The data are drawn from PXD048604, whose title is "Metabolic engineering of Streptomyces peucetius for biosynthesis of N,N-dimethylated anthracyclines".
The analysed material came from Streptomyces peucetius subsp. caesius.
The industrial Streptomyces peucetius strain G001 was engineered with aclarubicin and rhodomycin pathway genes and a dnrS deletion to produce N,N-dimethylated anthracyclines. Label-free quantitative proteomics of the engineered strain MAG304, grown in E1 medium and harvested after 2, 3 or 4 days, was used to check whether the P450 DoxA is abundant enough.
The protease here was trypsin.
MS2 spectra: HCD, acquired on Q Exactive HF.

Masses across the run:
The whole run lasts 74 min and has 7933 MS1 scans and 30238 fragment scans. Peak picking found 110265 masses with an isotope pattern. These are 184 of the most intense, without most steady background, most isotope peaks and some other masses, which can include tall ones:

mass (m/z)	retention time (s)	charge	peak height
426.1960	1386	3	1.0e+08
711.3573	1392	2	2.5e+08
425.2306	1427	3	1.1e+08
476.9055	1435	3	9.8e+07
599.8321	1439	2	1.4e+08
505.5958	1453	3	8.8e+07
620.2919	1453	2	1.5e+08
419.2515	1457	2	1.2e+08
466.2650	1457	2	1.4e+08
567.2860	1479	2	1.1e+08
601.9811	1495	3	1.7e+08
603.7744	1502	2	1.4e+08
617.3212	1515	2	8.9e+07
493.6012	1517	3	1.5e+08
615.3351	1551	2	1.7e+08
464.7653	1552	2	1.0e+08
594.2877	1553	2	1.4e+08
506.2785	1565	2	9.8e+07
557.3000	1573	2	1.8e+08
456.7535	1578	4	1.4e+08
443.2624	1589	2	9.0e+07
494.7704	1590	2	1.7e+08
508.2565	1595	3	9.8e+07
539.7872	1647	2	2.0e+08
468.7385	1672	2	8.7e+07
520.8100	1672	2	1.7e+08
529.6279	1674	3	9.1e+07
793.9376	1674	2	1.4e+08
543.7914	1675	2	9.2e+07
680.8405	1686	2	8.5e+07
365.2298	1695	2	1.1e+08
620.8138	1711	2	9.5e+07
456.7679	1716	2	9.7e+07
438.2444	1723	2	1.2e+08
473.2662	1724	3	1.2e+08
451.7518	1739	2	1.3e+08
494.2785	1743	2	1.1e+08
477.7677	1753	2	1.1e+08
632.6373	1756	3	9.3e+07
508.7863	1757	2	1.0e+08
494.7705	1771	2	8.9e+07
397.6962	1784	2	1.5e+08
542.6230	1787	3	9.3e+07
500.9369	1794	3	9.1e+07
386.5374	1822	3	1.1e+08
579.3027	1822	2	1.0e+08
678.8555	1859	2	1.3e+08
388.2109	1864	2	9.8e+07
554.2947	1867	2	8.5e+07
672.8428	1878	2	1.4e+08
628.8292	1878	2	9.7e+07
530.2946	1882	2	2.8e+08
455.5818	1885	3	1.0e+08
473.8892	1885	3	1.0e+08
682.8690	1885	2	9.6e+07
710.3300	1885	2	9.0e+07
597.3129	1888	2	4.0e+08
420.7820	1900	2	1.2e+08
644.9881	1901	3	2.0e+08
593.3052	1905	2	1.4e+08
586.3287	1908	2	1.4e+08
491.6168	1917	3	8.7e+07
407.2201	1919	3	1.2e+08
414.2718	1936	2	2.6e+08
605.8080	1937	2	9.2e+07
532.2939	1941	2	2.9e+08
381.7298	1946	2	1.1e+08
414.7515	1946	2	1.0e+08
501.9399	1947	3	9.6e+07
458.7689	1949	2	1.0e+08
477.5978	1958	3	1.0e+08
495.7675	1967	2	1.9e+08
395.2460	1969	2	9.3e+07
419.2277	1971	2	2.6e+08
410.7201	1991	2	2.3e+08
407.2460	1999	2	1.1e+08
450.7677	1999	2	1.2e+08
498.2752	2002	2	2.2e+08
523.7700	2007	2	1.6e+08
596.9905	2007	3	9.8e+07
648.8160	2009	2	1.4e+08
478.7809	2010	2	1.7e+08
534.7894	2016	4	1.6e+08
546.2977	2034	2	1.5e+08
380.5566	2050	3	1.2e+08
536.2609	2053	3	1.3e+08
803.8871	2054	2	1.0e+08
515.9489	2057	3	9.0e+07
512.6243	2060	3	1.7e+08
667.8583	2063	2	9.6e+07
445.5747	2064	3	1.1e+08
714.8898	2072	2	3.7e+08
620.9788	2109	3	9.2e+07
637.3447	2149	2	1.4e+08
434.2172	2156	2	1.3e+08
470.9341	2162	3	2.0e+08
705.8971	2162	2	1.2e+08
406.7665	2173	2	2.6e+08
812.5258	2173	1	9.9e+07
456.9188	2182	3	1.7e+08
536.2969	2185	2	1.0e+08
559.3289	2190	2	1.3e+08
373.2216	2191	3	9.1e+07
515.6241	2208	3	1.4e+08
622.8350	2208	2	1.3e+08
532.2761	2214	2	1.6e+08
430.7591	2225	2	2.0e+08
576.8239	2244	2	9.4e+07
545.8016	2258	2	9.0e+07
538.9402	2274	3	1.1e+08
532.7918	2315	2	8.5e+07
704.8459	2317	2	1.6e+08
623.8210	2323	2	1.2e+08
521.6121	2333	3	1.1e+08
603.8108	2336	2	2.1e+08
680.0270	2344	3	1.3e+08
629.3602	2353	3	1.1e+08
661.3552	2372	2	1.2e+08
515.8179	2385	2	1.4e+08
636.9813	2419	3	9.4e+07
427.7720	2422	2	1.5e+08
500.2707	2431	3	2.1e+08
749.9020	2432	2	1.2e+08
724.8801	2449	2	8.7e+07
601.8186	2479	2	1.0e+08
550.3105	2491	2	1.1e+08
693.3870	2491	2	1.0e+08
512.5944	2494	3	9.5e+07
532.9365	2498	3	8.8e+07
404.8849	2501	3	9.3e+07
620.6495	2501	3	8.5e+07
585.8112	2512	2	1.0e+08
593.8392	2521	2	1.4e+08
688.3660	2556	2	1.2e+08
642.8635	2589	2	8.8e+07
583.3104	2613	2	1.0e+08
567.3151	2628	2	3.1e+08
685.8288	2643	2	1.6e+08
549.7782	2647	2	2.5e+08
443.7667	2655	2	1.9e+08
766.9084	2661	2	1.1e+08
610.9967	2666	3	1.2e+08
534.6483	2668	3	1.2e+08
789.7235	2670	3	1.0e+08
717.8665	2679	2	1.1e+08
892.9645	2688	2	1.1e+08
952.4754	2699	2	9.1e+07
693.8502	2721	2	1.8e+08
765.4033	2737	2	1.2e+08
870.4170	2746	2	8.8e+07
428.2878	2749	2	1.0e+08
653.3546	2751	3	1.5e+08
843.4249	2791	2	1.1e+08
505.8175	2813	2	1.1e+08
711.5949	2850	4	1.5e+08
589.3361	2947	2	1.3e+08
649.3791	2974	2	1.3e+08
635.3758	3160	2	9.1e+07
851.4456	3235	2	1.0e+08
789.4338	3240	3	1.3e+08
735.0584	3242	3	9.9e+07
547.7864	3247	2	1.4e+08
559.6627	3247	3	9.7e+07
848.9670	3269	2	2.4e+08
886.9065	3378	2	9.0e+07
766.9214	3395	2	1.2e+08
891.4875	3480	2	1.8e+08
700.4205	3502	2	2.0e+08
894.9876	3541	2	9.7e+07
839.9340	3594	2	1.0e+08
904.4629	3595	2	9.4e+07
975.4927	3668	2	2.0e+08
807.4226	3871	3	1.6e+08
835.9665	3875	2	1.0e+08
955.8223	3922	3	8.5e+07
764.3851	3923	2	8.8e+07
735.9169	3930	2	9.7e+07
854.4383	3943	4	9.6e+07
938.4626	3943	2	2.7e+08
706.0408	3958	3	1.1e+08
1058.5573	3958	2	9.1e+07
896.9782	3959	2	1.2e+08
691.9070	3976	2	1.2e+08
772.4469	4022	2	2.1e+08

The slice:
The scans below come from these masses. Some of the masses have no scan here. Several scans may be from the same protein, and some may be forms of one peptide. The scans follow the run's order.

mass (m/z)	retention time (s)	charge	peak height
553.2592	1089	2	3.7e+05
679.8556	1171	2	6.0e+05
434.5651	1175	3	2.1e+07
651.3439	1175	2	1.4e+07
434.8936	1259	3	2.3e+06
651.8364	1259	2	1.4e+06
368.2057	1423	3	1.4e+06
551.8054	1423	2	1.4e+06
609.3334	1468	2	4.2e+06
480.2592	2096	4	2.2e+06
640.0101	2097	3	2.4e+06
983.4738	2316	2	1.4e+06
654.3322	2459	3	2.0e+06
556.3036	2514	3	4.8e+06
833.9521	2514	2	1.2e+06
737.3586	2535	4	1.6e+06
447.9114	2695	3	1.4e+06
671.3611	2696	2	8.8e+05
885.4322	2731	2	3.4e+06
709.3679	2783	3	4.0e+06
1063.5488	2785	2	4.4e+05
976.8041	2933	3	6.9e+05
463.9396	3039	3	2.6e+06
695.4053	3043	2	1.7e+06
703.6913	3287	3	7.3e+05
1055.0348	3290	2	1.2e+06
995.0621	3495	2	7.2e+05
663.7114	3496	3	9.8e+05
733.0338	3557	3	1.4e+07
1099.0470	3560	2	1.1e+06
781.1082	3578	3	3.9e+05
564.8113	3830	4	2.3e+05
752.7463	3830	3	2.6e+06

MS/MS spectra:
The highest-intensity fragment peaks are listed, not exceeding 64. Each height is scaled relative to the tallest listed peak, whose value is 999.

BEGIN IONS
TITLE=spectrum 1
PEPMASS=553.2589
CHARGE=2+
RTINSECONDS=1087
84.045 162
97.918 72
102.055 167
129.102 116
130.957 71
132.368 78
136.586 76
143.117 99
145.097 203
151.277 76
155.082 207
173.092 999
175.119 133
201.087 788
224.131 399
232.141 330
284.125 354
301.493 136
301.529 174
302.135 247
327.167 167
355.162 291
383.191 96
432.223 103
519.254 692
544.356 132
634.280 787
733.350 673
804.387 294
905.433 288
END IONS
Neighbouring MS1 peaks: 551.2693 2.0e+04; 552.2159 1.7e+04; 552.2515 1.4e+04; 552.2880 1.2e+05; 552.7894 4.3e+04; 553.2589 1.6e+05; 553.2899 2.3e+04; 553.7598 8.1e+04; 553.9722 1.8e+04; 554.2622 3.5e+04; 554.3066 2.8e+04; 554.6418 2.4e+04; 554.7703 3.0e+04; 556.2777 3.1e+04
Top candidate: AETAVDSAEGR (confidence 0.99)
What each peak is: [(84.045, "E-H2O immonium"), (102.055, "E immonium"), (173.092, "a2+"), (175.119, "y1+"), (201.087, "b2+"), (232.141, "y2+"), (284.125, "b3-H2O+"), (302.135, "b3+"), (355.162, "b4-H2O+"), (432.223, "y4+"), (519.254, "y5+"), (634.280, "y6+"), (733.350, "y7+"), (804.387, "y8+"), (905.433, "y9+")]

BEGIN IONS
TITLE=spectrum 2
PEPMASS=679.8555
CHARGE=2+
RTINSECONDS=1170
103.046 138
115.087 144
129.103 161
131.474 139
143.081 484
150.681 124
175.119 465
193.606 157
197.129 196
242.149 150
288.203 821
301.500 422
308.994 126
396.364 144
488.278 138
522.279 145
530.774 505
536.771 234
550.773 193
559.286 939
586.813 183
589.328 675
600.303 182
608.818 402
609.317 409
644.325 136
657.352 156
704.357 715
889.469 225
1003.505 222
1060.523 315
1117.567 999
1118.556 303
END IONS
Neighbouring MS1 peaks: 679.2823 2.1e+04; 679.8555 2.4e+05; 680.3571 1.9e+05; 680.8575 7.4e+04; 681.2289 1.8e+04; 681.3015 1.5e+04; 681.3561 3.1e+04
Top candidate: AAVGGNK(cam)DTAEIR (confidence 0.75)
What each peak is: [(115.087, "a2+"), (143.081, "b2+"), (175.119, "y1+"), (242.149, "b3+"), (288.203, "y2+"), (488.278, "y4+"), (530.774, "y9++"), (550.773, "y10-NH3++"), (559.286, "y10++"), (589.328, "y5+"), (600.303, "y11-NH3++"), (608.818, "y11++"), (609.317, "y11++ iso1"), (644.325, "y12++"), (704.357, "y6+"), (889.469, "y7+"), (1003.505, "y8+"), (1060.523, "y9+"), (1117.567, "y10+")]

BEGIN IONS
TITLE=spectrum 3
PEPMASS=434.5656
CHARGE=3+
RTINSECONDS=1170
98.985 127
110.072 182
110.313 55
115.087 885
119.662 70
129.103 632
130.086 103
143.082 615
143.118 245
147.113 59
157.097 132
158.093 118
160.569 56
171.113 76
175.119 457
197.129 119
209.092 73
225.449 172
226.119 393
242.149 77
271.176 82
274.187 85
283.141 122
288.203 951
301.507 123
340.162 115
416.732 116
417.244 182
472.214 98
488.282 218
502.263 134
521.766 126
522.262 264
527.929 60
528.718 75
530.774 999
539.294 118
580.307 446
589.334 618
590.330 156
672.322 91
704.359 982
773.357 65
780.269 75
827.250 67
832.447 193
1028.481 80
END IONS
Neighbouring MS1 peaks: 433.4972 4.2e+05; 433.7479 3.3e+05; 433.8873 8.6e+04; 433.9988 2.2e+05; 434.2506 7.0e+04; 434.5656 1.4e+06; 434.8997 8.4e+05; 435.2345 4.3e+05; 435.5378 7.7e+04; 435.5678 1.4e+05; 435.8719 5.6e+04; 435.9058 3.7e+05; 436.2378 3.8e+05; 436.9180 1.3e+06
Top candidate: AAVGGNKDTAEIR (confidence 0.99)
What each peak is: [(115.087, "a2+"), (129.103, "internal-VG-CO"), (143.082, "b2+"), (143.118, "internal-AV-CO"), (157.097, "internal-VG"), (158.093, "y1-NH3+"), (171.113, "internal-AV"), (175.119, "y1+"), (242.149, "b3+"), (271.176, "y2-NH3+"), (288.203, "y2+"), (416.732, "y7++"), (417.244, "y3+"), (488.282, "y4+"), (502.263, "y9++"), (521.766, "y10-H2O++"), (522.262, "y10-NH3++"), (530.774, "y10++"), (580.307, "y11++"), (589.334, "y5+"), (704.359, "y6+"), (832.447, "y7+")]

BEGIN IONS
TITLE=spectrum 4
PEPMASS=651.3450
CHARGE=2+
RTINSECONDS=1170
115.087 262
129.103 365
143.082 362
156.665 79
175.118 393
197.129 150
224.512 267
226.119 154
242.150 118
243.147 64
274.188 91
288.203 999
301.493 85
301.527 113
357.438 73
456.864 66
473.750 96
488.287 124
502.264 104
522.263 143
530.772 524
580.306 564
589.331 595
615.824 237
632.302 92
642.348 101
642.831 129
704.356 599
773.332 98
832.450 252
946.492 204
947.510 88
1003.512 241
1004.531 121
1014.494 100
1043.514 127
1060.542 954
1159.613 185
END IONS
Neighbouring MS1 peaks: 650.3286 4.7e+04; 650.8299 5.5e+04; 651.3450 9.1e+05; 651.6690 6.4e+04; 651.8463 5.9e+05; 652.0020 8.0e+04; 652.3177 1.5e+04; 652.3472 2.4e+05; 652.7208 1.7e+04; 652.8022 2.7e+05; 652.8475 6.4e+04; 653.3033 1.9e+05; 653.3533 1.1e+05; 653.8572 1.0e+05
The same neutral mass as scan 3, in a different charge state and at about the same time. Shared peaks include scan 3's y2+, y4+, y5+, y6+, y7+, y9++, y10++ and y11++.
Top candidate: AAVGGNKDTAEIR (confidence 0.99)
What each peak is: [(115.087, "a2+"), (143.082, "b2+"), (175.118, "y1+"), (242.150, "b3+"), (243.147, "internal-NK"), (288.203, "y2+"), (473.750, "y8++"), (488.287, "y4+"), (502.264, "y9++"), (522.263, "y10-NH3++"), (530.772, "y10++"), (580.306, "y11++"), (589.331, "y5+"), (615.824, "y12++"), (642.348, "precursor-H2O++"), (642.831, "precursor-NH3++"), (704.356, "y6+"), (832.450, "y7+"), (946.492, "y8+"), (1003.512, "y9+"), (1014.494, "b11+"), (1043.514, "y10-NH3+"), (1060.542, "y10+"), (1159.613, "y11+")]

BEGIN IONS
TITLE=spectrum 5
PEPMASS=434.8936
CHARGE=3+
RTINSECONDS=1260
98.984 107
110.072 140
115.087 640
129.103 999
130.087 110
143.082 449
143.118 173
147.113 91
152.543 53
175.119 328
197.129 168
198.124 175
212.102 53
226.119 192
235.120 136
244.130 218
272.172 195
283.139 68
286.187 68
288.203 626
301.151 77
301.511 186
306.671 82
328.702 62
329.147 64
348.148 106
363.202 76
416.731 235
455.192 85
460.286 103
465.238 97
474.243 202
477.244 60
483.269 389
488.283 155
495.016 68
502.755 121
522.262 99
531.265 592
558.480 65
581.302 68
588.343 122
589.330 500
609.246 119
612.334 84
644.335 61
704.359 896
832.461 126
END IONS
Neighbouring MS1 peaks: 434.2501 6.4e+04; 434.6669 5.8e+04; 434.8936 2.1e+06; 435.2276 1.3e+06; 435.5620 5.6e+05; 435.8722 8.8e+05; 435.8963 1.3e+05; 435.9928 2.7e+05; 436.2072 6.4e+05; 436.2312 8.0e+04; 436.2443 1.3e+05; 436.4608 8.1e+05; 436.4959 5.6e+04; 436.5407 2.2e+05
Relative to scan 4, the neutral mass is about 0.98 Da heavier. Shared peaks include scan 4's b2+, y1+, y2+, y4+, y5+ and y6+. Moved by the same mass, divided by the ion's charge: that scan's y8++ to 474.243, y9++ to 502.755, y10++ to 531.265.
Top candidate: AAVGGN(deam)KDTAEIR (confidence 0.99)
What each peak is: [(115.087, "a2+"), (143.082, "b2+"), (175.119, "y1+"), (244.130, "internal-N(deam)K"), (288.203, "y2+"), (301.151, "internal-GN(deam)K"), (329.147, "internal-VGGN(deam)"), (416.731, "y7++"), (465.238, "y8-H2O++"), (474.243, "y8++"), (488.283, "y4+"), (502.755, "y9++"), (522.262, "y10-H2O++"), (531.265, "y10++"), (581.302, "b7-H2O+"), (589.330, "y5+"), (704.359, "y6+")]

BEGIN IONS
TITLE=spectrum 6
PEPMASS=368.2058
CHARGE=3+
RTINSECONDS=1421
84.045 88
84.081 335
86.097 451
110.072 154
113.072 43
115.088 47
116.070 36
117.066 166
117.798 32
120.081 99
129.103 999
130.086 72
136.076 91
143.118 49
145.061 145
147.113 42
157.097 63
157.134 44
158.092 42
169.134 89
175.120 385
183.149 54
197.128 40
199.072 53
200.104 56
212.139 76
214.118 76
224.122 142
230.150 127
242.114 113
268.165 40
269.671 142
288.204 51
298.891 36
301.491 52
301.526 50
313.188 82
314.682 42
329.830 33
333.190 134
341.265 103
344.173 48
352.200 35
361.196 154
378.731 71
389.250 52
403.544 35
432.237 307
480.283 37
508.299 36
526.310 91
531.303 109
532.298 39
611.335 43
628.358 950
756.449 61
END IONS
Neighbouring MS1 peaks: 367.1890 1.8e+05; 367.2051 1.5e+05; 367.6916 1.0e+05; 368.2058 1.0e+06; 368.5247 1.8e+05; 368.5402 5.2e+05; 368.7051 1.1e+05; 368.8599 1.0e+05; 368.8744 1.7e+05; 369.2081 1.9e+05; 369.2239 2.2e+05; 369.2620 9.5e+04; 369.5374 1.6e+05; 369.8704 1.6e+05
Top candidate: SGTTKPVAWR (confidence 0.99)
What each peak is: [(84.081, "K-NH3 immonium"), (117.066, "a2+"), (145.061, "b2+"), (158.092, "y1-NH3+"), (175.120, "y1+"), (268.165, "internal-PVA"), (314.682, "y5++"), (344.173, "y2-NH3+"), (361.196, "y2+"), (378.731, "y6++"), (432.237, "y3+"), (531.303, "y4+"), (611.335, "y5-NH3+"), (628.358, "y5+"), (756.449, "y6+")]

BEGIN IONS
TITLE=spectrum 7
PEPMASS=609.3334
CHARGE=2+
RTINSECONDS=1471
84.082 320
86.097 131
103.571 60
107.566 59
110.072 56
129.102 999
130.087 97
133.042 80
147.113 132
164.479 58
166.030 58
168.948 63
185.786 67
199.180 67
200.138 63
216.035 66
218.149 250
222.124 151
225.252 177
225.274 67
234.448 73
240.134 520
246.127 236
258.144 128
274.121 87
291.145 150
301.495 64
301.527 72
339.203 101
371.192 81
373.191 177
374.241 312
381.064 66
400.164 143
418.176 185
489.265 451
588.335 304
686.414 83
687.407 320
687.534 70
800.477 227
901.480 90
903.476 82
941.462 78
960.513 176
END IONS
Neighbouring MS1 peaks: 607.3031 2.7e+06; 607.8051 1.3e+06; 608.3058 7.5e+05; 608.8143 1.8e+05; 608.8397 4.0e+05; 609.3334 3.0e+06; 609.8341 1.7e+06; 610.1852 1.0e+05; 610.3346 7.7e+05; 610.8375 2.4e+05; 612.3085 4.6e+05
Top candidate: EKC(cam)IVVN(deam)GVAK (confidence 0.99)
What each peak is: [(84.082, "K-NH3 immonium"), (86.097, "L/I immonium"), (129.102, "y1-H2O+"), (130.087, "y1-NH3+"), (133.042, "C(cam) immonium"), (147.113, "y1+"), (200.138, "y2-H2O+"), (218.149, "y2+"), (240.134, "b2-H2O+"), (246.127, "internal-C(cam)I-CO"), (258.144, "b2+"), (274.121, "internal-C(cam)I"), (371.192, "internal-VVN(deam)G"), (373.191, "internal-C(cam)IV"), (374.241, "y4+"), (400.164, "b3-H2O+"), (418.176, "b3+"), (489.265, "y5+"), (588.335, "y6+"), (687.407, "y7+"), (800.477, "y8+"), (960.513, "y9+")]

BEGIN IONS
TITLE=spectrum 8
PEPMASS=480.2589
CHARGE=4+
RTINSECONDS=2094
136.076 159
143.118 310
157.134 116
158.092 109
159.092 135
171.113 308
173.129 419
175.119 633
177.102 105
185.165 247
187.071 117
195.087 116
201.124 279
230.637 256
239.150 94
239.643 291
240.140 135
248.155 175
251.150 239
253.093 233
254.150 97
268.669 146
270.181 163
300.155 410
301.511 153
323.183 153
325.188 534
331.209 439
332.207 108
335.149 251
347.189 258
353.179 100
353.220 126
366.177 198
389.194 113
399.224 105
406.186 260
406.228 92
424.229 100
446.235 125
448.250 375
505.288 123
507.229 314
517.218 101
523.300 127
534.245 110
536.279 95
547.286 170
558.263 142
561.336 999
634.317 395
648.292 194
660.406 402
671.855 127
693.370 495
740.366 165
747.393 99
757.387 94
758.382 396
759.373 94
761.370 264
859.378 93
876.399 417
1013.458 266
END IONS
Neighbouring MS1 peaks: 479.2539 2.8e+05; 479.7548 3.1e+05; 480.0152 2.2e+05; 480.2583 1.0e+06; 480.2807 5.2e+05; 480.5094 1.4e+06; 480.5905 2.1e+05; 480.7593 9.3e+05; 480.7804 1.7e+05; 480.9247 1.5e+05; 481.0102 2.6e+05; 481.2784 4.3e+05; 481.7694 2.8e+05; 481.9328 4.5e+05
Top candidate: KGHTVVAVLHDLNQAC(cam)R (confidence 0.99)
What each peak is: [(158.092, "y1-NH3+"), (175.119, "y1+"), (195.087, "y3-NH3++"), (270.181, "internal-VVA"), (323.183, "b3+"), (335.149, "y2+"), (366.177, "internal-LHD"), (406.186, "y3+"), (424.229, "b4+"), (505.288, "b5-H2O+"), (507.229, "y8++"), (517.218, "y4-NH3+"), (523.300, "b5+"), (534.245, "y4+"), (648.292, "y5+"), (761.370, "y6+"), (859.378, "y7-NH3+"), (876.399, "y7+"), (1013.458, "y8+")]

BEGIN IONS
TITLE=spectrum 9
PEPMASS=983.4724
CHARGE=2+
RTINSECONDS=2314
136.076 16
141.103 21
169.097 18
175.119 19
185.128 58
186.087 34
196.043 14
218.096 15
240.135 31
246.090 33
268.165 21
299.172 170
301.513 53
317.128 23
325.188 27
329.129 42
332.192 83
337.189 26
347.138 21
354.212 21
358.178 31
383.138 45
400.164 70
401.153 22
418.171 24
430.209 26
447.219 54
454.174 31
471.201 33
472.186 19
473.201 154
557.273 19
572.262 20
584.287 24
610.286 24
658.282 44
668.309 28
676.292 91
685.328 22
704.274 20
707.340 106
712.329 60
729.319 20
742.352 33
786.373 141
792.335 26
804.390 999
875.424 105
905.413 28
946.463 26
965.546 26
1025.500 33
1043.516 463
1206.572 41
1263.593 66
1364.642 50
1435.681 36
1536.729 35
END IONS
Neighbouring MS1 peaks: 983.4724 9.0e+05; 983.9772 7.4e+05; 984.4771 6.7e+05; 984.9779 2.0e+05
Top candidate: IANMTATGYPAAPPYDGQK (confidence 0.99)
What each peak is: [(136.076, "Y immonium"), (141.103, "internal-PA-CO"), (169.097, "internal-PA"), (185.128, "b2+"), (186.087, "internal-AN"), (218.096, "internal-NM-CO"), (240.135, "internal-PAA"), (246.090, "internal-NM"), (299.172, "b3+"), (317.128, "internal-ANM"), (329.129, "internal-NMT-H2O"), (332.192, "y3+"), (337.189, "internal-PAAP"), (347.138, "internal-NMT"), (358.178, "internal-PPY"), (430.209, "b4+"), (447.219, "y4+"), (473.201, "internal-PPYD"), (584.287, "b6-H2O+"), (610.286, "y5+"), (658.282, "internal-PPYDGQ"), (685.328, "b7-H2O+"), (707.340, "y6+"), (742.352, "b8-H2O+"), (786.373, "y7-H2O+"), (804.390, "y7+"), (875.424, "y8+"), (905.413, "b9-H2O+"), (946.463, "y9+"), (1025.500, "y10-H2O+"), (1043.516, "y10+"), (1206.572, "y11+"), (1263.593, "y12+"), (1364.642, "y13+"), (1435.681, "y14+"), (1536.729, "y15+")]

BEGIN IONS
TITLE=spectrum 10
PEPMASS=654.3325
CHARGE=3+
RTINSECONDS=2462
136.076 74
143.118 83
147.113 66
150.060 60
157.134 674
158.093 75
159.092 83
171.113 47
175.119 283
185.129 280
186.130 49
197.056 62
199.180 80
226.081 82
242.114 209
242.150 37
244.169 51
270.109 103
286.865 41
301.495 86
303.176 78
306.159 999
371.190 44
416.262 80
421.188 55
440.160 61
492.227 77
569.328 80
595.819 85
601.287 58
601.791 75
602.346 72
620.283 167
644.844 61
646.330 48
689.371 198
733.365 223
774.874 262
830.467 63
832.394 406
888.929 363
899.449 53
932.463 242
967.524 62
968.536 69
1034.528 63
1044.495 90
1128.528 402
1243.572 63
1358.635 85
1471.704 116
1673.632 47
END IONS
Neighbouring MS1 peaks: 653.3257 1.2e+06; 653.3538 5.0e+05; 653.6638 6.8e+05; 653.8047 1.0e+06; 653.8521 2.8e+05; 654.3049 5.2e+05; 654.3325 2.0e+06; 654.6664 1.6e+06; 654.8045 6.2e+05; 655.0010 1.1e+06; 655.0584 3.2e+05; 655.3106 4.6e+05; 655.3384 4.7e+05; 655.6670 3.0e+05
Top candidate: ALLDENDRTTVIQADMR (confidence 0.99)
What each peak is: [(157.134, "a2+"), (158.093, "y1-NH3+"), (175.119, "y1+"), (185.129, "b2+"), (242.150, "internal-IQ"), (306.159, "y2+"), (421.188, "y3+"), (492.227, "y4+"), (595.819, "y10++"), (620.283, "y5+"), (733.365, "y6+"), (774.874, "y13++"), (832.394, "y14++"), (888.929, "y15++"), (1034.528, "y9+")]

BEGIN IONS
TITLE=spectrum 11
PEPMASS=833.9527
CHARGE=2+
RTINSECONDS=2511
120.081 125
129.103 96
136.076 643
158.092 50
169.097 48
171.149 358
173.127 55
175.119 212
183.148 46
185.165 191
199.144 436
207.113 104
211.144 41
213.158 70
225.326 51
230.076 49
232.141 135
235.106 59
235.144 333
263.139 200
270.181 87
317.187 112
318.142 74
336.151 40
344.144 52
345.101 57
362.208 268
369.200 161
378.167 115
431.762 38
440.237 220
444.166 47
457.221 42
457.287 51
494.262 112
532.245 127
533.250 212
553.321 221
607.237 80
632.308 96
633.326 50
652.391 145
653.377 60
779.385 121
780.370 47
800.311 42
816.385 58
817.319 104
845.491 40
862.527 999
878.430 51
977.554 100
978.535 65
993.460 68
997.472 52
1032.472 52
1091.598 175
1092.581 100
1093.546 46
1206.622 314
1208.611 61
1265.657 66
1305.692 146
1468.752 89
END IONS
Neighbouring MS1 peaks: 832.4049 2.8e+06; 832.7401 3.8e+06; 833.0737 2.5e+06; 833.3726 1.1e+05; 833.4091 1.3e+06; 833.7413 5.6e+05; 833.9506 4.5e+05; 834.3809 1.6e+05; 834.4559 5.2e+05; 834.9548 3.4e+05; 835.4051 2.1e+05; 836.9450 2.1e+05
Top candidate: VVYVDNDPIVLAHGR (confidence 0.99)
What each peak is: [(136.076, "Y immonium"), (158.092, "y1-NH3+"), (171.149, "a2+"), (175.119, "y1+"), (183.148, "internal-PI-CO"), (185.165, "internal-IV-CO"), (199.144, "b2+"), (211.144, "internal-PI"), (213.158, "internal-IV"), (230.076, "internal-DN"), (232.141, "y2+"), (235.144, "internal-VY-CO"), (263.139, "internal-VY"), (362.208, "b3+"), (369.200, "y3+"), (378.167, "internal-YVD"), (440.237, "y4+"), (553.321, "y5+"), (652.391, "y6+"), (862.527, "y8+"), (977.554, "y9+"), (1091.598, "y10+"), (1206.622, "y11+"), (1305.692, "y12+"), (1468.752, "y13+")]

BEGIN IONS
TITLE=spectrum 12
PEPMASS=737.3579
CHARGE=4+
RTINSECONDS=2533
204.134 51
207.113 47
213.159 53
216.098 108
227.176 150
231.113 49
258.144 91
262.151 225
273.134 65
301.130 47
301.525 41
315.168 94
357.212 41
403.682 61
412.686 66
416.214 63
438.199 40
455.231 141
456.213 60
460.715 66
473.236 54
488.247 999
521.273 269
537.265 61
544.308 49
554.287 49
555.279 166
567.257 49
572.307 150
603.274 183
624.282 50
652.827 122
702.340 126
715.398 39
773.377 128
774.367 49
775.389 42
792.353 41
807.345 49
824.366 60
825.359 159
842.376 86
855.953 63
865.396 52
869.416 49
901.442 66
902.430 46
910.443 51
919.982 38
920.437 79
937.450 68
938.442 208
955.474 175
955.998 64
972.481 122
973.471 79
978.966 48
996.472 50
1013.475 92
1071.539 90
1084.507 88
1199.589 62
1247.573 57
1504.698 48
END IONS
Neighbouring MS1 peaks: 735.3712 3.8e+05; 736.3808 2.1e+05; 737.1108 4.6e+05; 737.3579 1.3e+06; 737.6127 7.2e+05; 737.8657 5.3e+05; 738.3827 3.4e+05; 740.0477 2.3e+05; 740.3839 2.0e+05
Top candidate: QFIDHGSGLPTQ(deam)DNVHQVAQAVDPESR (confidence 0.40) / QFIDHGSGLPTQDN(deam)VHQVAQAVDPESR (confidence 0.35) / QFIDHGSGLPTQDNVHQVAQAVDPESR via the M+1 peak (confidence 0.10)
What each peak is (first sequence): [(258.144, "internal-SGL"), (262.151, "y2+"), (315.168, "internal-GSGL"), (412.686, "b8-H2O++"), (488.247, "y4+"), (603.274, "y5+"), (624.282, "b5-NH3+"), (702.340, "y6+"), (773.377, "y7+"), (775.389, "y14++"), (824.366, "b8-H2O+"), (825.359, "b8-NH3+"), (842.376, "b8+"), (865.396, "b16-H2O++"), (901.442, "y8+"), (937.450, "b9-H2O+"), (938.442, "b17++"), (955.474, "b9+"), (972.481, "y9+"), (978.966, "b18-H2O++"), (996.472, "y18++"), (1071.539, "y10+"), (1199.589, "y11+")]

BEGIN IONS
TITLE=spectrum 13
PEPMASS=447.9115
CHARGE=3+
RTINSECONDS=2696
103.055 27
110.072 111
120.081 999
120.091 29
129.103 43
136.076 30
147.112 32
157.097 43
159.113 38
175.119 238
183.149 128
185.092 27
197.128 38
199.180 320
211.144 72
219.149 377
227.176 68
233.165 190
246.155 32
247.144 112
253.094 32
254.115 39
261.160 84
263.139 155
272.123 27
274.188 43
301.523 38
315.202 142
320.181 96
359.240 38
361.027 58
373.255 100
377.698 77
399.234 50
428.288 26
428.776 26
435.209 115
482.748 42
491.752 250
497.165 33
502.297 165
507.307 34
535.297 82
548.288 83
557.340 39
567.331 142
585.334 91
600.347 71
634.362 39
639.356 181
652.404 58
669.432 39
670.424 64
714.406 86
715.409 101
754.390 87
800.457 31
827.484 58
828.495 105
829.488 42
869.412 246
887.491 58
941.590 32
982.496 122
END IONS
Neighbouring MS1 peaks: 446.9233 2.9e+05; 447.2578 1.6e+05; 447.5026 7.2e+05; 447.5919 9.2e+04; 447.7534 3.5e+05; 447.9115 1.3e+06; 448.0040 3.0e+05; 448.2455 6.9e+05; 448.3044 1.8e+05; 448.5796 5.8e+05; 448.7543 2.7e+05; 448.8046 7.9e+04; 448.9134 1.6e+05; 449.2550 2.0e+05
Top candidate: VFLLDDHEVVR (confidence 0.99)
What each peak is: [(110.072, "H immonium"), (120.081, "F immonium"), (175.119, "y1+"), (199.180, "internal-LL-CO"), (219.149, "a2+"), (227.176, "internal-LL"), (233.165, "internal-FL-CO"), (247.144, "b2+"), (253.094, "internal-DH"), (261.160, "internal-FL"), (274.188, "y2+"), (320.181, "y5++"), (373.255, "y3+"), (377.698, "y6++"), (435.209, "y7++"), (482.748, "y8-H2O++"), (491.752, "y8++"), (497.165, "internal-DDHE"), (502.297, "y4+"), (548.288, "y9++"), (639.356, "y5+"), (754.390, "y6+"), (869.412, "y7+"), (982.496, "y8+")]

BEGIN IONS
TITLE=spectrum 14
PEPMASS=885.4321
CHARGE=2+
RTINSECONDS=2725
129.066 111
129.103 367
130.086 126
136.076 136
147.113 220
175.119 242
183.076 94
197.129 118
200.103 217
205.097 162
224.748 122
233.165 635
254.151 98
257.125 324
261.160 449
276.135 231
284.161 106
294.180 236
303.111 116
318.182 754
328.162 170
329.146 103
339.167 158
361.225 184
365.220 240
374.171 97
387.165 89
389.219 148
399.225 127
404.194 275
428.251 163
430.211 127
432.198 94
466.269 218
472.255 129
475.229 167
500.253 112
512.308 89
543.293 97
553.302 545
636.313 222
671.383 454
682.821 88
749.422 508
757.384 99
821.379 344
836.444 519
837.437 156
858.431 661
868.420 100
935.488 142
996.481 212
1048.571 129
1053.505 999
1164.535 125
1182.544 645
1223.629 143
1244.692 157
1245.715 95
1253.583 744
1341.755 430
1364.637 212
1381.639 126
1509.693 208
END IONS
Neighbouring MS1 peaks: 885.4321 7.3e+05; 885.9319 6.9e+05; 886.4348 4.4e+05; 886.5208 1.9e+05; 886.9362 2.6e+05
Top candidate: IFGAQAEGC(cam)SPVSTAFK (confidence 0.99)
What each peak is: [(129.066, "internal-GA"), (129.103, "y1-H2O+"), (130.086, "y1-NH3+"), (147.113, "y1+"), (197.129, "internal-PV"), (200.103, "internal-AQ"), (205.097, "internal-FG"), (233.165, "a2+"), (257.125, "internal-GAQ"), (261.160, "b2+"), (276.135, "internal-FGA"), (284.161, "internal-SPV"), (294.180, "y2+"), (318.182, "b3+"), (328.162, "internal-GAQA"), (329.146, "internal-QAE"), (361.225, "a4+"), (365.220, "y3+"), (389.219, "b4+"), (404.194, "internal-FGAQ"), (466.269, "y4+"), (500.253, "b5-NH3+"), (553.302, "y5+"), (682.821, "y13-NH3++"), (749.422, "y7+"), (836.444, "y8+"), (996.481, "y9+"), (1053.505, "y10+"), (1164.535, "y11-H2O+"), (1182.544, "y11+"), (1253.583, "y12+"), (1381.639, "y13+"), (1509.693, "y15+")]

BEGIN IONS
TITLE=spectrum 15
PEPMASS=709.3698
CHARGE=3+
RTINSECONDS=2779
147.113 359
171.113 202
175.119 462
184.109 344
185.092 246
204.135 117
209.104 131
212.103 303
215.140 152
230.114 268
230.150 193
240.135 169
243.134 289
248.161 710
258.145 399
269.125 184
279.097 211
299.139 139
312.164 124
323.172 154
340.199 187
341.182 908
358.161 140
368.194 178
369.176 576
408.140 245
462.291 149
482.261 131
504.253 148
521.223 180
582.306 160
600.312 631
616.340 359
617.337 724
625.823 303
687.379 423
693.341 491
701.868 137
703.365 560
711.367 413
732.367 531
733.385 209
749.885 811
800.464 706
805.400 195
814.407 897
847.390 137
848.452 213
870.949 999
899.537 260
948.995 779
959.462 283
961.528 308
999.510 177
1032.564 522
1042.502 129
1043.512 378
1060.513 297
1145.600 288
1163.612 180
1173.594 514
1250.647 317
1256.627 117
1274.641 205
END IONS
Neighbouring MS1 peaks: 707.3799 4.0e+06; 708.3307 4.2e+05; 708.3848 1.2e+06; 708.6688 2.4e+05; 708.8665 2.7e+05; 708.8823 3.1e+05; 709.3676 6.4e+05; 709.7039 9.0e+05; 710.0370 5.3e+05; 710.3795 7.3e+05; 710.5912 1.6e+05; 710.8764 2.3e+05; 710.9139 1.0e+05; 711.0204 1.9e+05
Top candidate: QTGVLELADRPVDDLSGGQR (confidence 0.99)
What each peak is: [(175.119, "y1+"), (212.103, "b2-H2O+"), (215.140, "internal-LE-CO"), (230.114, "b2+"), (240.135, "internal-TGV-H2O"), (243.134, "internal-LE"), (258.145, "internal-TGV"), (269.125, "b3-H2O+"), (368.194, "b4-H2O+"), (369.176, "b4-NH3+"), (482.261, "b5-NH3+"), (504.253, "y5+"), (582.306, "b11-NH3++"), (600.312, "y11++"), (617.337, "y6+"), (693.341, "y13++"), (703.365, "precursor-H2O+++"), (732.367, "y7+"), (749.885, "y14++"), (805.400, "y15-H2O++"), (814.407, "y15++"), (847.390, "y8+"), (870.949, "y16++"), (948.995, "y18++"), (999.510, "y19++"), (1043.512, "y10+"), (1163.612, "b11-NH3+")]

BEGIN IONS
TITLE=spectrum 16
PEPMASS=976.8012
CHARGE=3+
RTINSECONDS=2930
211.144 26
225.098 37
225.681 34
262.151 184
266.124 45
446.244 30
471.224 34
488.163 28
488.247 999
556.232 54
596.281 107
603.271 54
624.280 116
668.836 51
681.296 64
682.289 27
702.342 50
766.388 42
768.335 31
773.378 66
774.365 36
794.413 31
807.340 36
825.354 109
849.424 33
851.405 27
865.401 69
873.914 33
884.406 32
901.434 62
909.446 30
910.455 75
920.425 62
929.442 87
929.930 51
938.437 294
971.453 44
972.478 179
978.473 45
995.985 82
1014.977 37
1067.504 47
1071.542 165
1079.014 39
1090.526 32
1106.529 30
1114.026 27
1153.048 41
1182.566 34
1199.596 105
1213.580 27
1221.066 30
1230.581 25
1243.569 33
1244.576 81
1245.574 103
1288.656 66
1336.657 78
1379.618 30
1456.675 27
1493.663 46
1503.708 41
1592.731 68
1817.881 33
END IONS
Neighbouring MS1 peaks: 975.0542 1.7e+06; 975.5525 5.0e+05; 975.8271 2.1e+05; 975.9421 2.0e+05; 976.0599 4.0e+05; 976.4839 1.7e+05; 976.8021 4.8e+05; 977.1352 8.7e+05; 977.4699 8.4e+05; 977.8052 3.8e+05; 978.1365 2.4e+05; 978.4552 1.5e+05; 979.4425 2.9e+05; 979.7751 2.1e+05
Top candidate: (pyro)-QFIDHGSGLPTQDNVHQVAQAVDPESR (confidence 0.99)
What each peak is: [(211.144, "internal-LP"), (262.151, "y2+"), (266.124, "internal-HQ"), (471.224, "y4-NH3+"), (488.247, "y4+"), (556.232, "internal-PTQDN"), (596.281, "a5+"), (603.271, "y5+"), (624.280, "b5+"), (668.836, "y12++"), (681.296, "b6+"), (702.342, "y6+"), (766.388, "y14-H2O++"), (768.335, "b7+"), (773.378, "y7+"), (807.340, "b8-H2O+"), (825.354, "b8+"), (865.401, "b16++"), (884.406, "y8-NH3+"), (901.434, "y8+"), (920.425, "b9-H2O+"), (929.442, "b17++"), (938.437, "b9+"), (972.478, "y9+"), (995.985, "y18++"), (1071.542, "y10+"), (1114.026, "b21++"), (1153.048, "y22++"), (1182.566, "y11-NH3+"), (1199.596, "y11+"), (1221.066, "b23++"), (1336.657, "y12+"), (1379.618, "b13+"), (1493.663, "b14+"), (1592.731, "b15+")]

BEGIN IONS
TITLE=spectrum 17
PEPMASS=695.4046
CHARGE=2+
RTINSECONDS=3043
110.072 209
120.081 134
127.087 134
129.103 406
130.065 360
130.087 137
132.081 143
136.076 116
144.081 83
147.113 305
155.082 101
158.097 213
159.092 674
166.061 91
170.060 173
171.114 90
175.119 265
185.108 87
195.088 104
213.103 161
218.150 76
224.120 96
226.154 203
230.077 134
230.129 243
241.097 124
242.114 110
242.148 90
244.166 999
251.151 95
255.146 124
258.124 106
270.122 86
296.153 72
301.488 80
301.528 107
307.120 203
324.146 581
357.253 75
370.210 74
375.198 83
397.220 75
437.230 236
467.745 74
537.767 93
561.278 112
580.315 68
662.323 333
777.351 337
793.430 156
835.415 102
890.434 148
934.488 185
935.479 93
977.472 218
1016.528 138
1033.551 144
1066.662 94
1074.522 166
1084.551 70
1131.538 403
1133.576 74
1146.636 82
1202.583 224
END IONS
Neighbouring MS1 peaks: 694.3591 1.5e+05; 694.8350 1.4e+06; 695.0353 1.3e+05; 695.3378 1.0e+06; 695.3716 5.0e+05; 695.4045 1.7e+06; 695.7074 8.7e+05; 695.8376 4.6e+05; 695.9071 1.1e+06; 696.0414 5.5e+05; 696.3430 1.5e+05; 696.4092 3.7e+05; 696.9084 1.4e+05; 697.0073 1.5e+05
Top candidate: WHLQVGNVVIPK (confidence 0.99)
What each peak is: [(110.072, "H immonium"), (129.103, "y1-H2O+"), (130.087, "y1-NH3+"), (147.113, "y1+"), (159.092, "W immonium"), (226.154, "y2-H2O+"), (244.166, "y2+"), (296.153, "a2+"), (324.146, "b2+"), (357.253, "y3+"), (370.210, "internal-VGNV"), (437.230, "b3+"), (467.745, "b8++"), (835.415, "b7+"), (934.488, "b8+"), (1016.528, "b9-NH3+"), (1033.551, "b9+"), (1066.662, "y10+"), (1146.636, "b10+")]

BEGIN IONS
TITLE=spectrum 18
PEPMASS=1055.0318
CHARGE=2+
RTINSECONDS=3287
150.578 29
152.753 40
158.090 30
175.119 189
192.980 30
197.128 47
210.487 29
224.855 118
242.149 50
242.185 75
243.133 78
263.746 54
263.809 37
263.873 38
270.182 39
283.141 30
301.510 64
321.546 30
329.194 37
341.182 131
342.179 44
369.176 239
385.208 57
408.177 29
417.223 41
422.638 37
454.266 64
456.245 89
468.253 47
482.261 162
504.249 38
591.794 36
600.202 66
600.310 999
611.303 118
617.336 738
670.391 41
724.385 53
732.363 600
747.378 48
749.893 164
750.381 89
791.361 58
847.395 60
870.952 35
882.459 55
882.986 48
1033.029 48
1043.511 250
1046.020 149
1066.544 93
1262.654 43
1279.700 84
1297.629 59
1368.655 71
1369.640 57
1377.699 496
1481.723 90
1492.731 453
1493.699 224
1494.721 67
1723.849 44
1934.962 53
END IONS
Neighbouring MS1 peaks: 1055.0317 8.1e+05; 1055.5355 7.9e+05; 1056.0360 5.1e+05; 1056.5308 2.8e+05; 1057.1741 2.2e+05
Against scan 15, this peptide measures about 17.04 Da lighter. Shared peaks include scan 15's y5+, y6+, y7+, y8+, y10+, y11++, y14++ and y16++.
Top candidate: (pyro)-QTGVLELADRPVDDLSGGQR (confidence 0.99)
What each peak is: [(158.090, "y1-NH3+"), (175.119, "y1+"), (197.128, "internal-PV"), (243.133, "internal-LE"), (270.182, "internal-GVL"), (341.182, "a4+"), (369.176, "b4+"), (417.223, "y4+"), (454.266, "a5+"), (468.253, "internal-DRPV"), (482.261, "b5+"), (504.249, "y5+"), (591.794, "y11-NH3++"), (600.310, "y11++"), (611.303, "b6+"), (617.336, "y6+"), (724.385, "b7+"), (732.363, "y7+"), (749.893, "y14++"), (847.395, "y8+"), (870.952, "y16++"), (1043.511, "y10+"), (1046.020, "precursor-H2O++"), (1066.544, "b10+"), (1262.654, "b12+"), (1297.629, "y12-NH3+"), (1368.655, "y13-NH3+"), (1377.699, "b13+"), (1481.723, "y14-NH3+"), (1492.731, "b14+"), (1723.849, "y16-NH3+"), (1934.962, "b19+")]

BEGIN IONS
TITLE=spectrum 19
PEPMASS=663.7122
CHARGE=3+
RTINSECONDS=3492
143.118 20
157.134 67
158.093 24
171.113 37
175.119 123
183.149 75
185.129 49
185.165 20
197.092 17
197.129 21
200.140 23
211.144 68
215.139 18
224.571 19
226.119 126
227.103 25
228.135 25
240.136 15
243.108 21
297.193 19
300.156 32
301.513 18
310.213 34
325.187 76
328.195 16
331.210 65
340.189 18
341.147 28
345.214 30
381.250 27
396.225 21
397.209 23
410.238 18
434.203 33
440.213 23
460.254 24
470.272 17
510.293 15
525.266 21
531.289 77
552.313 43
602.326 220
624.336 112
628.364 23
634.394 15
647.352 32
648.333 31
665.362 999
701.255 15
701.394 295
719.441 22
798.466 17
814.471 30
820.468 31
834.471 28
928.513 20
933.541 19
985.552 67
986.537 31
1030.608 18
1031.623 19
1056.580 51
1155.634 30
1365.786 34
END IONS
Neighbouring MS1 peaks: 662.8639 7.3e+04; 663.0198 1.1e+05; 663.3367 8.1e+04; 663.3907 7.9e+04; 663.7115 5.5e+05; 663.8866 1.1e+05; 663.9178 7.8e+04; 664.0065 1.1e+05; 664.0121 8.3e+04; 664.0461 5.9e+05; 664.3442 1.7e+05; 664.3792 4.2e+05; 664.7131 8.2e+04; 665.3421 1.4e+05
Top candidate: ALDPQVPIVAGNIVAAEGVR (confidence 0.99)
What each peak is: [(157.134, "a2+"), (158.093, "y1-NH3+"), (175.119, "y1+"), (185.129, "b2+"), (228.135, "internal-VAG"), (243.108, "internal-AGN"), (300.156, "b3+"), (310.213, "internal-VPI"), (325.187, "internal-PQV"), (331.210, "y3+"), (341.147, "internal-DPQ"), (381.250, "internal-PIVA"), (397.209, "b4+"), (440.213, "internal-DPQV"), (460.254, "y4+"), (525.266, "b5+"), (531.289, "y5+"), (552.313, "internal-PIVAGN"), (602.326, "y6+"), (624.336, "b6+"), (634.394, "internal-PQVPIV"), (701.394, "y7+"), (814.471, "y8+"), (834.471, "b8+"), (928.513, "y9+"), (933.541, "b9+"), (985.552, "y10+"), (1056.580, "y11+"), (1365.786, "y14+")]

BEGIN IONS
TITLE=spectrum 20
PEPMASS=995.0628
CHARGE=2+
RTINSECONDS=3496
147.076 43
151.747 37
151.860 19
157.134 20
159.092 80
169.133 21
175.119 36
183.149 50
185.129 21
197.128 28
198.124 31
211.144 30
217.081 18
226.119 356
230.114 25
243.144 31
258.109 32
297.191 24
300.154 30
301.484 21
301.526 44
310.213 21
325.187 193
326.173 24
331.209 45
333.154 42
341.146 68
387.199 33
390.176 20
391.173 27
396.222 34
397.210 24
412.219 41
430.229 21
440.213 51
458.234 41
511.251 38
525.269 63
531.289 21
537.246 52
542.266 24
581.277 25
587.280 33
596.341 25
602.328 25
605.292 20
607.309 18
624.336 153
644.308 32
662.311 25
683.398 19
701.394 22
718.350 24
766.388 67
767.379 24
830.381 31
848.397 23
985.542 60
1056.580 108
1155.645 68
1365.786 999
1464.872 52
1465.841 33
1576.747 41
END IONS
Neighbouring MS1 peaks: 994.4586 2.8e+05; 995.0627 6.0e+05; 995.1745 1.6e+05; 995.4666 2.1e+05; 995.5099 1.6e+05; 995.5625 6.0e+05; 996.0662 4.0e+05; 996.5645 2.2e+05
Same neutral mass as scan 19, at another charge and at about the same time. Recurring here: that scan's y1+, y3+, y5+, y6+, y7+, y10+, y11+ and y14+.
Top candidate: ALDPQVPIVAGNIVAAEGVR (confidence 0.99)
What each peak is: [(157.134, "a2+"), (169.133, "internal-VP-CO"), (175.119, "y1+"), (183.149, "internal-PI-CO"), (185.129, "b2+"), (197.128, "internal-VP"), (198.124, "internal-PQ-CO"), (211.144, "internal-PI"), (226.119, "internal-PQ"), (258.109, "internal-AEG"), (300.154, "b3+"), (310.213, "internal-VPI"), (325.187, "internal-PQV"), (326.173, "internal-LDP"), (331.209, "y3+"), (341.146, "internal-DPQ"), (397.210, "b4+"), (440.213, "internal-DPQV"), (525.269, "b5+"), (531.289, "y5+"), (596.341, "a6+"), (602.328, "y6+"), (607.309, "b6-NH3+"), (624.336, "b6+"), (683.398, "y14++"), (701.394, "y7+"), (985.542, "y10+"), (1056.580, "y11+"), (1155.645, "y12+"), (1365.786, "y14+")]

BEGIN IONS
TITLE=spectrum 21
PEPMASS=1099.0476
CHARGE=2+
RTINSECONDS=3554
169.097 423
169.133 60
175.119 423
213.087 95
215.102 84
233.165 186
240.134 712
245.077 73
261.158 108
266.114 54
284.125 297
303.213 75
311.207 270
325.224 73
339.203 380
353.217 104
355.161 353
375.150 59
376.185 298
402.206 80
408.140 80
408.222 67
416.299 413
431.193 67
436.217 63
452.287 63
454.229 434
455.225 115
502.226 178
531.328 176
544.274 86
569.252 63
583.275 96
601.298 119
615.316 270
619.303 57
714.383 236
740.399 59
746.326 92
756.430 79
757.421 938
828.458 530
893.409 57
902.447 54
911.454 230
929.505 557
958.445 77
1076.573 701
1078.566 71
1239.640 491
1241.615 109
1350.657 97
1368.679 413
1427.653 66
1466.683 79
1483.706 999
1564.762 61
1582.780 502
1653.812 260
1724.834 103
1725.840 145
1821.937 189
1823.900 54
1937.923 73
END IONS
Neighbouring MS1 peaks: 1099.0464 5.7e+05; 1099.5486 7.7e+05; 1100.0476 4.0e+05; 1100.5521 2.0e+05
Top candidate: IFDPAAVDEYFTAPEDIKR (confidence 0.99)
What each peak is: [(169.097, "internal-PA"), (175.119, "y1+"), (213.087, "internal-DP"), (215.102, "internal-VD"), (233.165, "a2+"), (240.134, "internal-PAA"), (245.077, "internal-DE"), (261.158, "b2+"), (284.125, "internal-DPA"), (303.213, "y2+"), (339.203, "internal-PAAV"), (355.161, "internal-DPAA"), (376.185, "b3+"), (408.140, "internal-DEY"), (416.299, "y3+"), (431.193, "internal-FDPA"), (454.229, "internal-PAAVD"), (455.225, "b4-H2O+"), (531.328, "y4+"), (544.274, "b5+"), (583.275, "internal-PAAVDE"), (615.316, "b6+"), (714.383, "b7+"), (740.399, "y6-NH3+"), (757.421, "y6+"), (828.458, "y7+"), (902.447, "y16-H2O++"), (911.454, "y16++"), (929.505, "y8+"), (958.445, "b9+"), (1076.573, "y9+"), (1239.640, "y10+"), (1350.657, "y11-H2O+"), (1368.679, "y11+"), (1466.683, "y12-NH3+"), (1483.706, "y12+"), (1564.762, "y13-H2O+"), (1582.780, "y13+"), (1653.812, "y14+"), (1724.834, "y15+"), (1725.840, "y15+ iso1")]

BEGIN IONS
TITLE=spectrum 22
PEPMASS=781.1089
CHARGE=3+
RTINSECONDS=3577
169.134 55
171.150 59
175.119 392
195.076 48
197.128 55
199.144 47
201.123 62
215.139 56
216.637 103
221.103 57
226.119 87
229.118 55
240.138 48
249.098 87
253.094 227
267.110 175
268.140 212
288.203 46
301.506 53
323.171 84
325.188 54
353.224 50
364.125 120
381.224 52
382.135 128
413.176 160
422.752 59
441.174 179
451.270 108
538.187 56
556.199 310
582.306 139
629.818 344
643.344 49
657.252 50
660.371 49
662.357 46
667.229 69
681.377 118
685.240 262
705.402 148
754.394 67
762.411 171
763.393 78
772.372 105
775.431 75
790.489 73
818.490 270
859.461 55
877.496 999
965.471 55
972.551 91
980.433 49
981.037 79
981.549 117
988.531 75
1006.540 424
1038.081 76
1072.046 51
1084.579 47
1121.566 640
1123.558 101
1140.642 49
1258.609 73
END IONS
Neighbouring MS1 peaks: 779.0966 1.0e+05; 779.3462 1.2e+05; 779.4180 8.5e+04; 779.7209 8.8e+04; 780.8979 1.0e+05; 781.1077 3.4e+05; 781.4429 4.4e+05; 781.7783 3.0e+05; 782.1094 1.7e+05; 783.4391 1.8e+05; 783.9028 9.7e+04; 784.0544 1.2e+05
Top candidate: (pyro)-QRIPAGVLPGPAVEEALVETRR (confidence 0.90)
What each peak is: [(175.119, "y1+"), (216.637, "y3++"), (226.119, "internal-PAG"), (268.140, "b2+"), (323.171, "internal-PGPA"), (325.188, "internal-PAGV"), (353.224, "a3+"), (381.224, "b3+"), (422.752, "y7++"), (643.344, "y5-NH3+"), (660.371, "y5+"), (705.402, "b7+"), (762.411, "y14++"), (775.431, "precursor-NH3+++"), (790.489, "a8+"), (818.490, "b8+"), (972.551, "b10+"), (981.037, "y19++"), (1084.579, "y9-H2O+"), (1140.642, "b12+")]

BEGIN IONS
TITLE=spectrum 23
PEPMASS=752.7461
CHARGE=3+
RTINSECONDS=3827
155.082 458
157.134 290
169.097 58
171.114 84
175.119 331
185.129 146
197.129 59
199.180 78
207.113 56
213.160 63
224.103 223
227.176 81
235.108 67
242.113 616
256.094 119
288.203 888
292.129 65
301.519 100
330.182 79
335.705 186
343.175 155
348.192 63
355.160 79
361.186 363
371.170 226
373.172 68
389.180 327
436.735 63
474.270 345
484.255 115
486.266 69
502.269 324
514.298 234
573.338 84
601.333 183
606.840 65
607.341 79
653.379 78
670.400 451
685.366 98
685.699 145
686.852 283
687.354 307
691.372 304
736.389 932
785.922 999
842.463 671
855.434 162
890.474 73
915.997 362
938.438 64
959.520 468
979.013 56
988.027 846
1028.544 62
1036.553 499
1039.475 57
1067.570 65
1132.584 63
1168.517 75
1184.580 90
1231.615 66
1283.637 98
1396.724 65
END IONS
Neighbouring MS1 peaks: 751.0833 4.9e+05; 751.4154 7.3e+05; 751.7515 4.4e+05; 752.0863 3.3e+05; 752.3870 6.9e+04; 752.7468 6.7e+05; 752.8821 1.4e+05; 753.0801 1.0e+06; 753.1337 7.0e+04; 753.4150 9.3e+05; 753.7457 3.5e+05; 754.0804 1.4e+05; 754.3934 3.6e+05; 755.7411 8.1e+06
Top candidate: LAPGSFLVVC(cam)QLVSDRPEIR (confidence 0.99)
What each peak is: [(155.082, "internal-PG"), (157.134, "a2+"), (169.097, "internal-AP"), (175.119, "y1+"), (185.129, "b2+"), (207.113, "internal-SF-CO"), (213.160, "internal-LV"), (224.103, "internal-PGS-H2O"), (235.108, "internal-SF"), (242.113, "internal-PGS"), (288.203, "y2+"), (292.129, "internal-GSF"), (330.182, "internal-SFL-H2O"), (335.705, "y5++"), (348.192, "internal-SFL"), (389.180, "internal-PGSF"), (436.735, "y7++"), (486.266, "y8++"), (502.269, "internal-PGSFL"), (514.298, "y4+"), (601.333, "internal-PGSFLV"), (606.840, "y10++"), (607.341, "y10++ iso1"), (653.379, "y5-NH3+"), (670.400, "y5+"), (686.852, "y11++"), (687.354, "y11++ iso1"), (691.372, "y18+++"), (736.389, "y12++"), (785.922, "y13++"), (842.463, "y14++"), (855.434, "y7-NH3+"), (915.997, "y15++"), (959.520, "y16++"), (979.013, "y17-H2O++"), (988.027, "y17++"), (1036.553, "y18++")]

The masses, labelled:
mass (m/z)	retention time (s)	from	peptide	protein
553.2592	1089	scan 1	AETAVDSAEGR	-
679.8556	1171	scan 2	AAVGGNK(cam)DTAEIR (uncertain)	-
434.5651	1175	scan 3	AAVGGNKDTAEIR	-
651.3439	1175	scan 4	AAVGGNKDTAEIR	-
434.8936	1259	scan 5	AAVGGN(deam)KDTAEIR	-
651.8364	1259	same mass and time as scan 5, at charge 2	AAVGGN(deam)KDTAEIR	-
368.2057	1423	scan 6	SGTTKPVAWR	-
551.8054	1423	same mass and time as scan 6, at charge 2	SGTTKPVAWR	-
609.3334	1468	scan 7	EKC(cam)IVVN(deam)GVAK	-
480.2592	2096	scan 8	KGHTVVAVLHDLNQAC(cam)R	ABC transporter ATP-binding protein (A0ABY6IEM9)
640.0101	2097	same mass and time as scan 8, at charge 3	KGHTVVAVLHDLNQAC(cam)R	ABC transporter ATP-binding protein (A0ABY6IEM9)
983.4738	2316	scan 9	IANMTATGYPAAPPYDGQK	-
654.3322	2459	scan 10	ALLDENDRTTVIQADMR	SAM-dependent methyltransferase (A0ABY6I050)
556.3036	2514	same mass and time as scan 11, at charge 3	VVYVDNDPIVLAHGR	SAM-dependent methyltransferase (A0ABY6I050)
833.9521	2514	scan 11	VVYVDNDPIVLAHGR	SAM-dependent methyltransferase (A0ABY6I050)
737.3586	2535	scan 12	QFIDHGSGLPTQ(deam)DNVHQVAQAVDPESR (modification uncertain)	SAM-dependent methyltransferase (A0ABY6I050)
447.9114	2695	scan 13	VFLLDDHEVVR	-
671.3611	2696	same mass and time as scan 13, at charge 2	VFLLDDHEVVR	-
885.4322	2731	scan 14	IFGAQAEGC(cam)SPVSTAFK	-
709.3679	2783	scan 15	QTGVLELADRPVDDLSGGQR	ABC transporter ATP-binding protein (A0ABY6IEM9)
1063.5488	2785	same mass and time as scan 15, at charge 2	QTGVLELADRPVDDLSGGQR	ABC transporter ATP-binding protein (A0ABY6IEM9)
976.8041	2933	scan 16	(pyro)-QFIDHGSGLPTQDNVHQVAQAVDPESR	SAM-dependent methyltransferase (A0ABY6I050)
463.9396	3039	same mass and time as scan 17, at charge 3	WHLQVGNVVIPK	-
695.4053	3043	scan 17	WHLQVGNVVIPK	-
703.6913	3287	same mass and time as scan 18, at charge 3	(pyro)-QTGVLELADRPVDDLSGGQR	ABC transporter ATP-binding protein (A0ABY6IEM9)
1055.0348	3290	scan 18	(pyro)-QTGVLELADRPVDDLSGGQR	ABC transporter ATP-binding protein (A0ABY6IEM9)
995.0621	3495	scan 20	ALDPQVPIVAGNIVAAEGVR	-
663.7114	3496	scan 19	ALDPQVPIVAGNIVAAEGVR	-
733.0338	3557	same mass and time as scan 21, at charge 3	IFDPAAVDEYFTAPEDIKR	-
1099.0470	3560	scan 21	IFDPAAVDEYFTAPEDIKR	-
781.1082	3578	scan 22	(pyro)-QRIPAGVLPGPAVEEALVETRR	-
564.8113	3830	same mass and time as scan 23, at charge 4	LAPGSFLVVC(cam)QLVSDRPEIR	SAM-dependent methyltransferase (A0ABY6I050)
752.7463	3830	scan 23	LAPGSFLVVC(cam)QLVSDRPEIR	SAM-dependent methyltransferase (A0ABY6I050)

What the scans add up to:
- Scans 8, 15 and 18: 2 peptides of ABC transporter ATP-binding protein (OGH68_30860, A0ABY6IEM9). These scans cover residues 145-164 and 208-224 of its 303 residues.
- Scans 10, 11, 12, 16 and 23: 4 peptides of SAM-dependent methyltransferase (OGH68_01875, A0ABY6I050). These scans cover residues 74-132 and 181-200 of its 269 residues.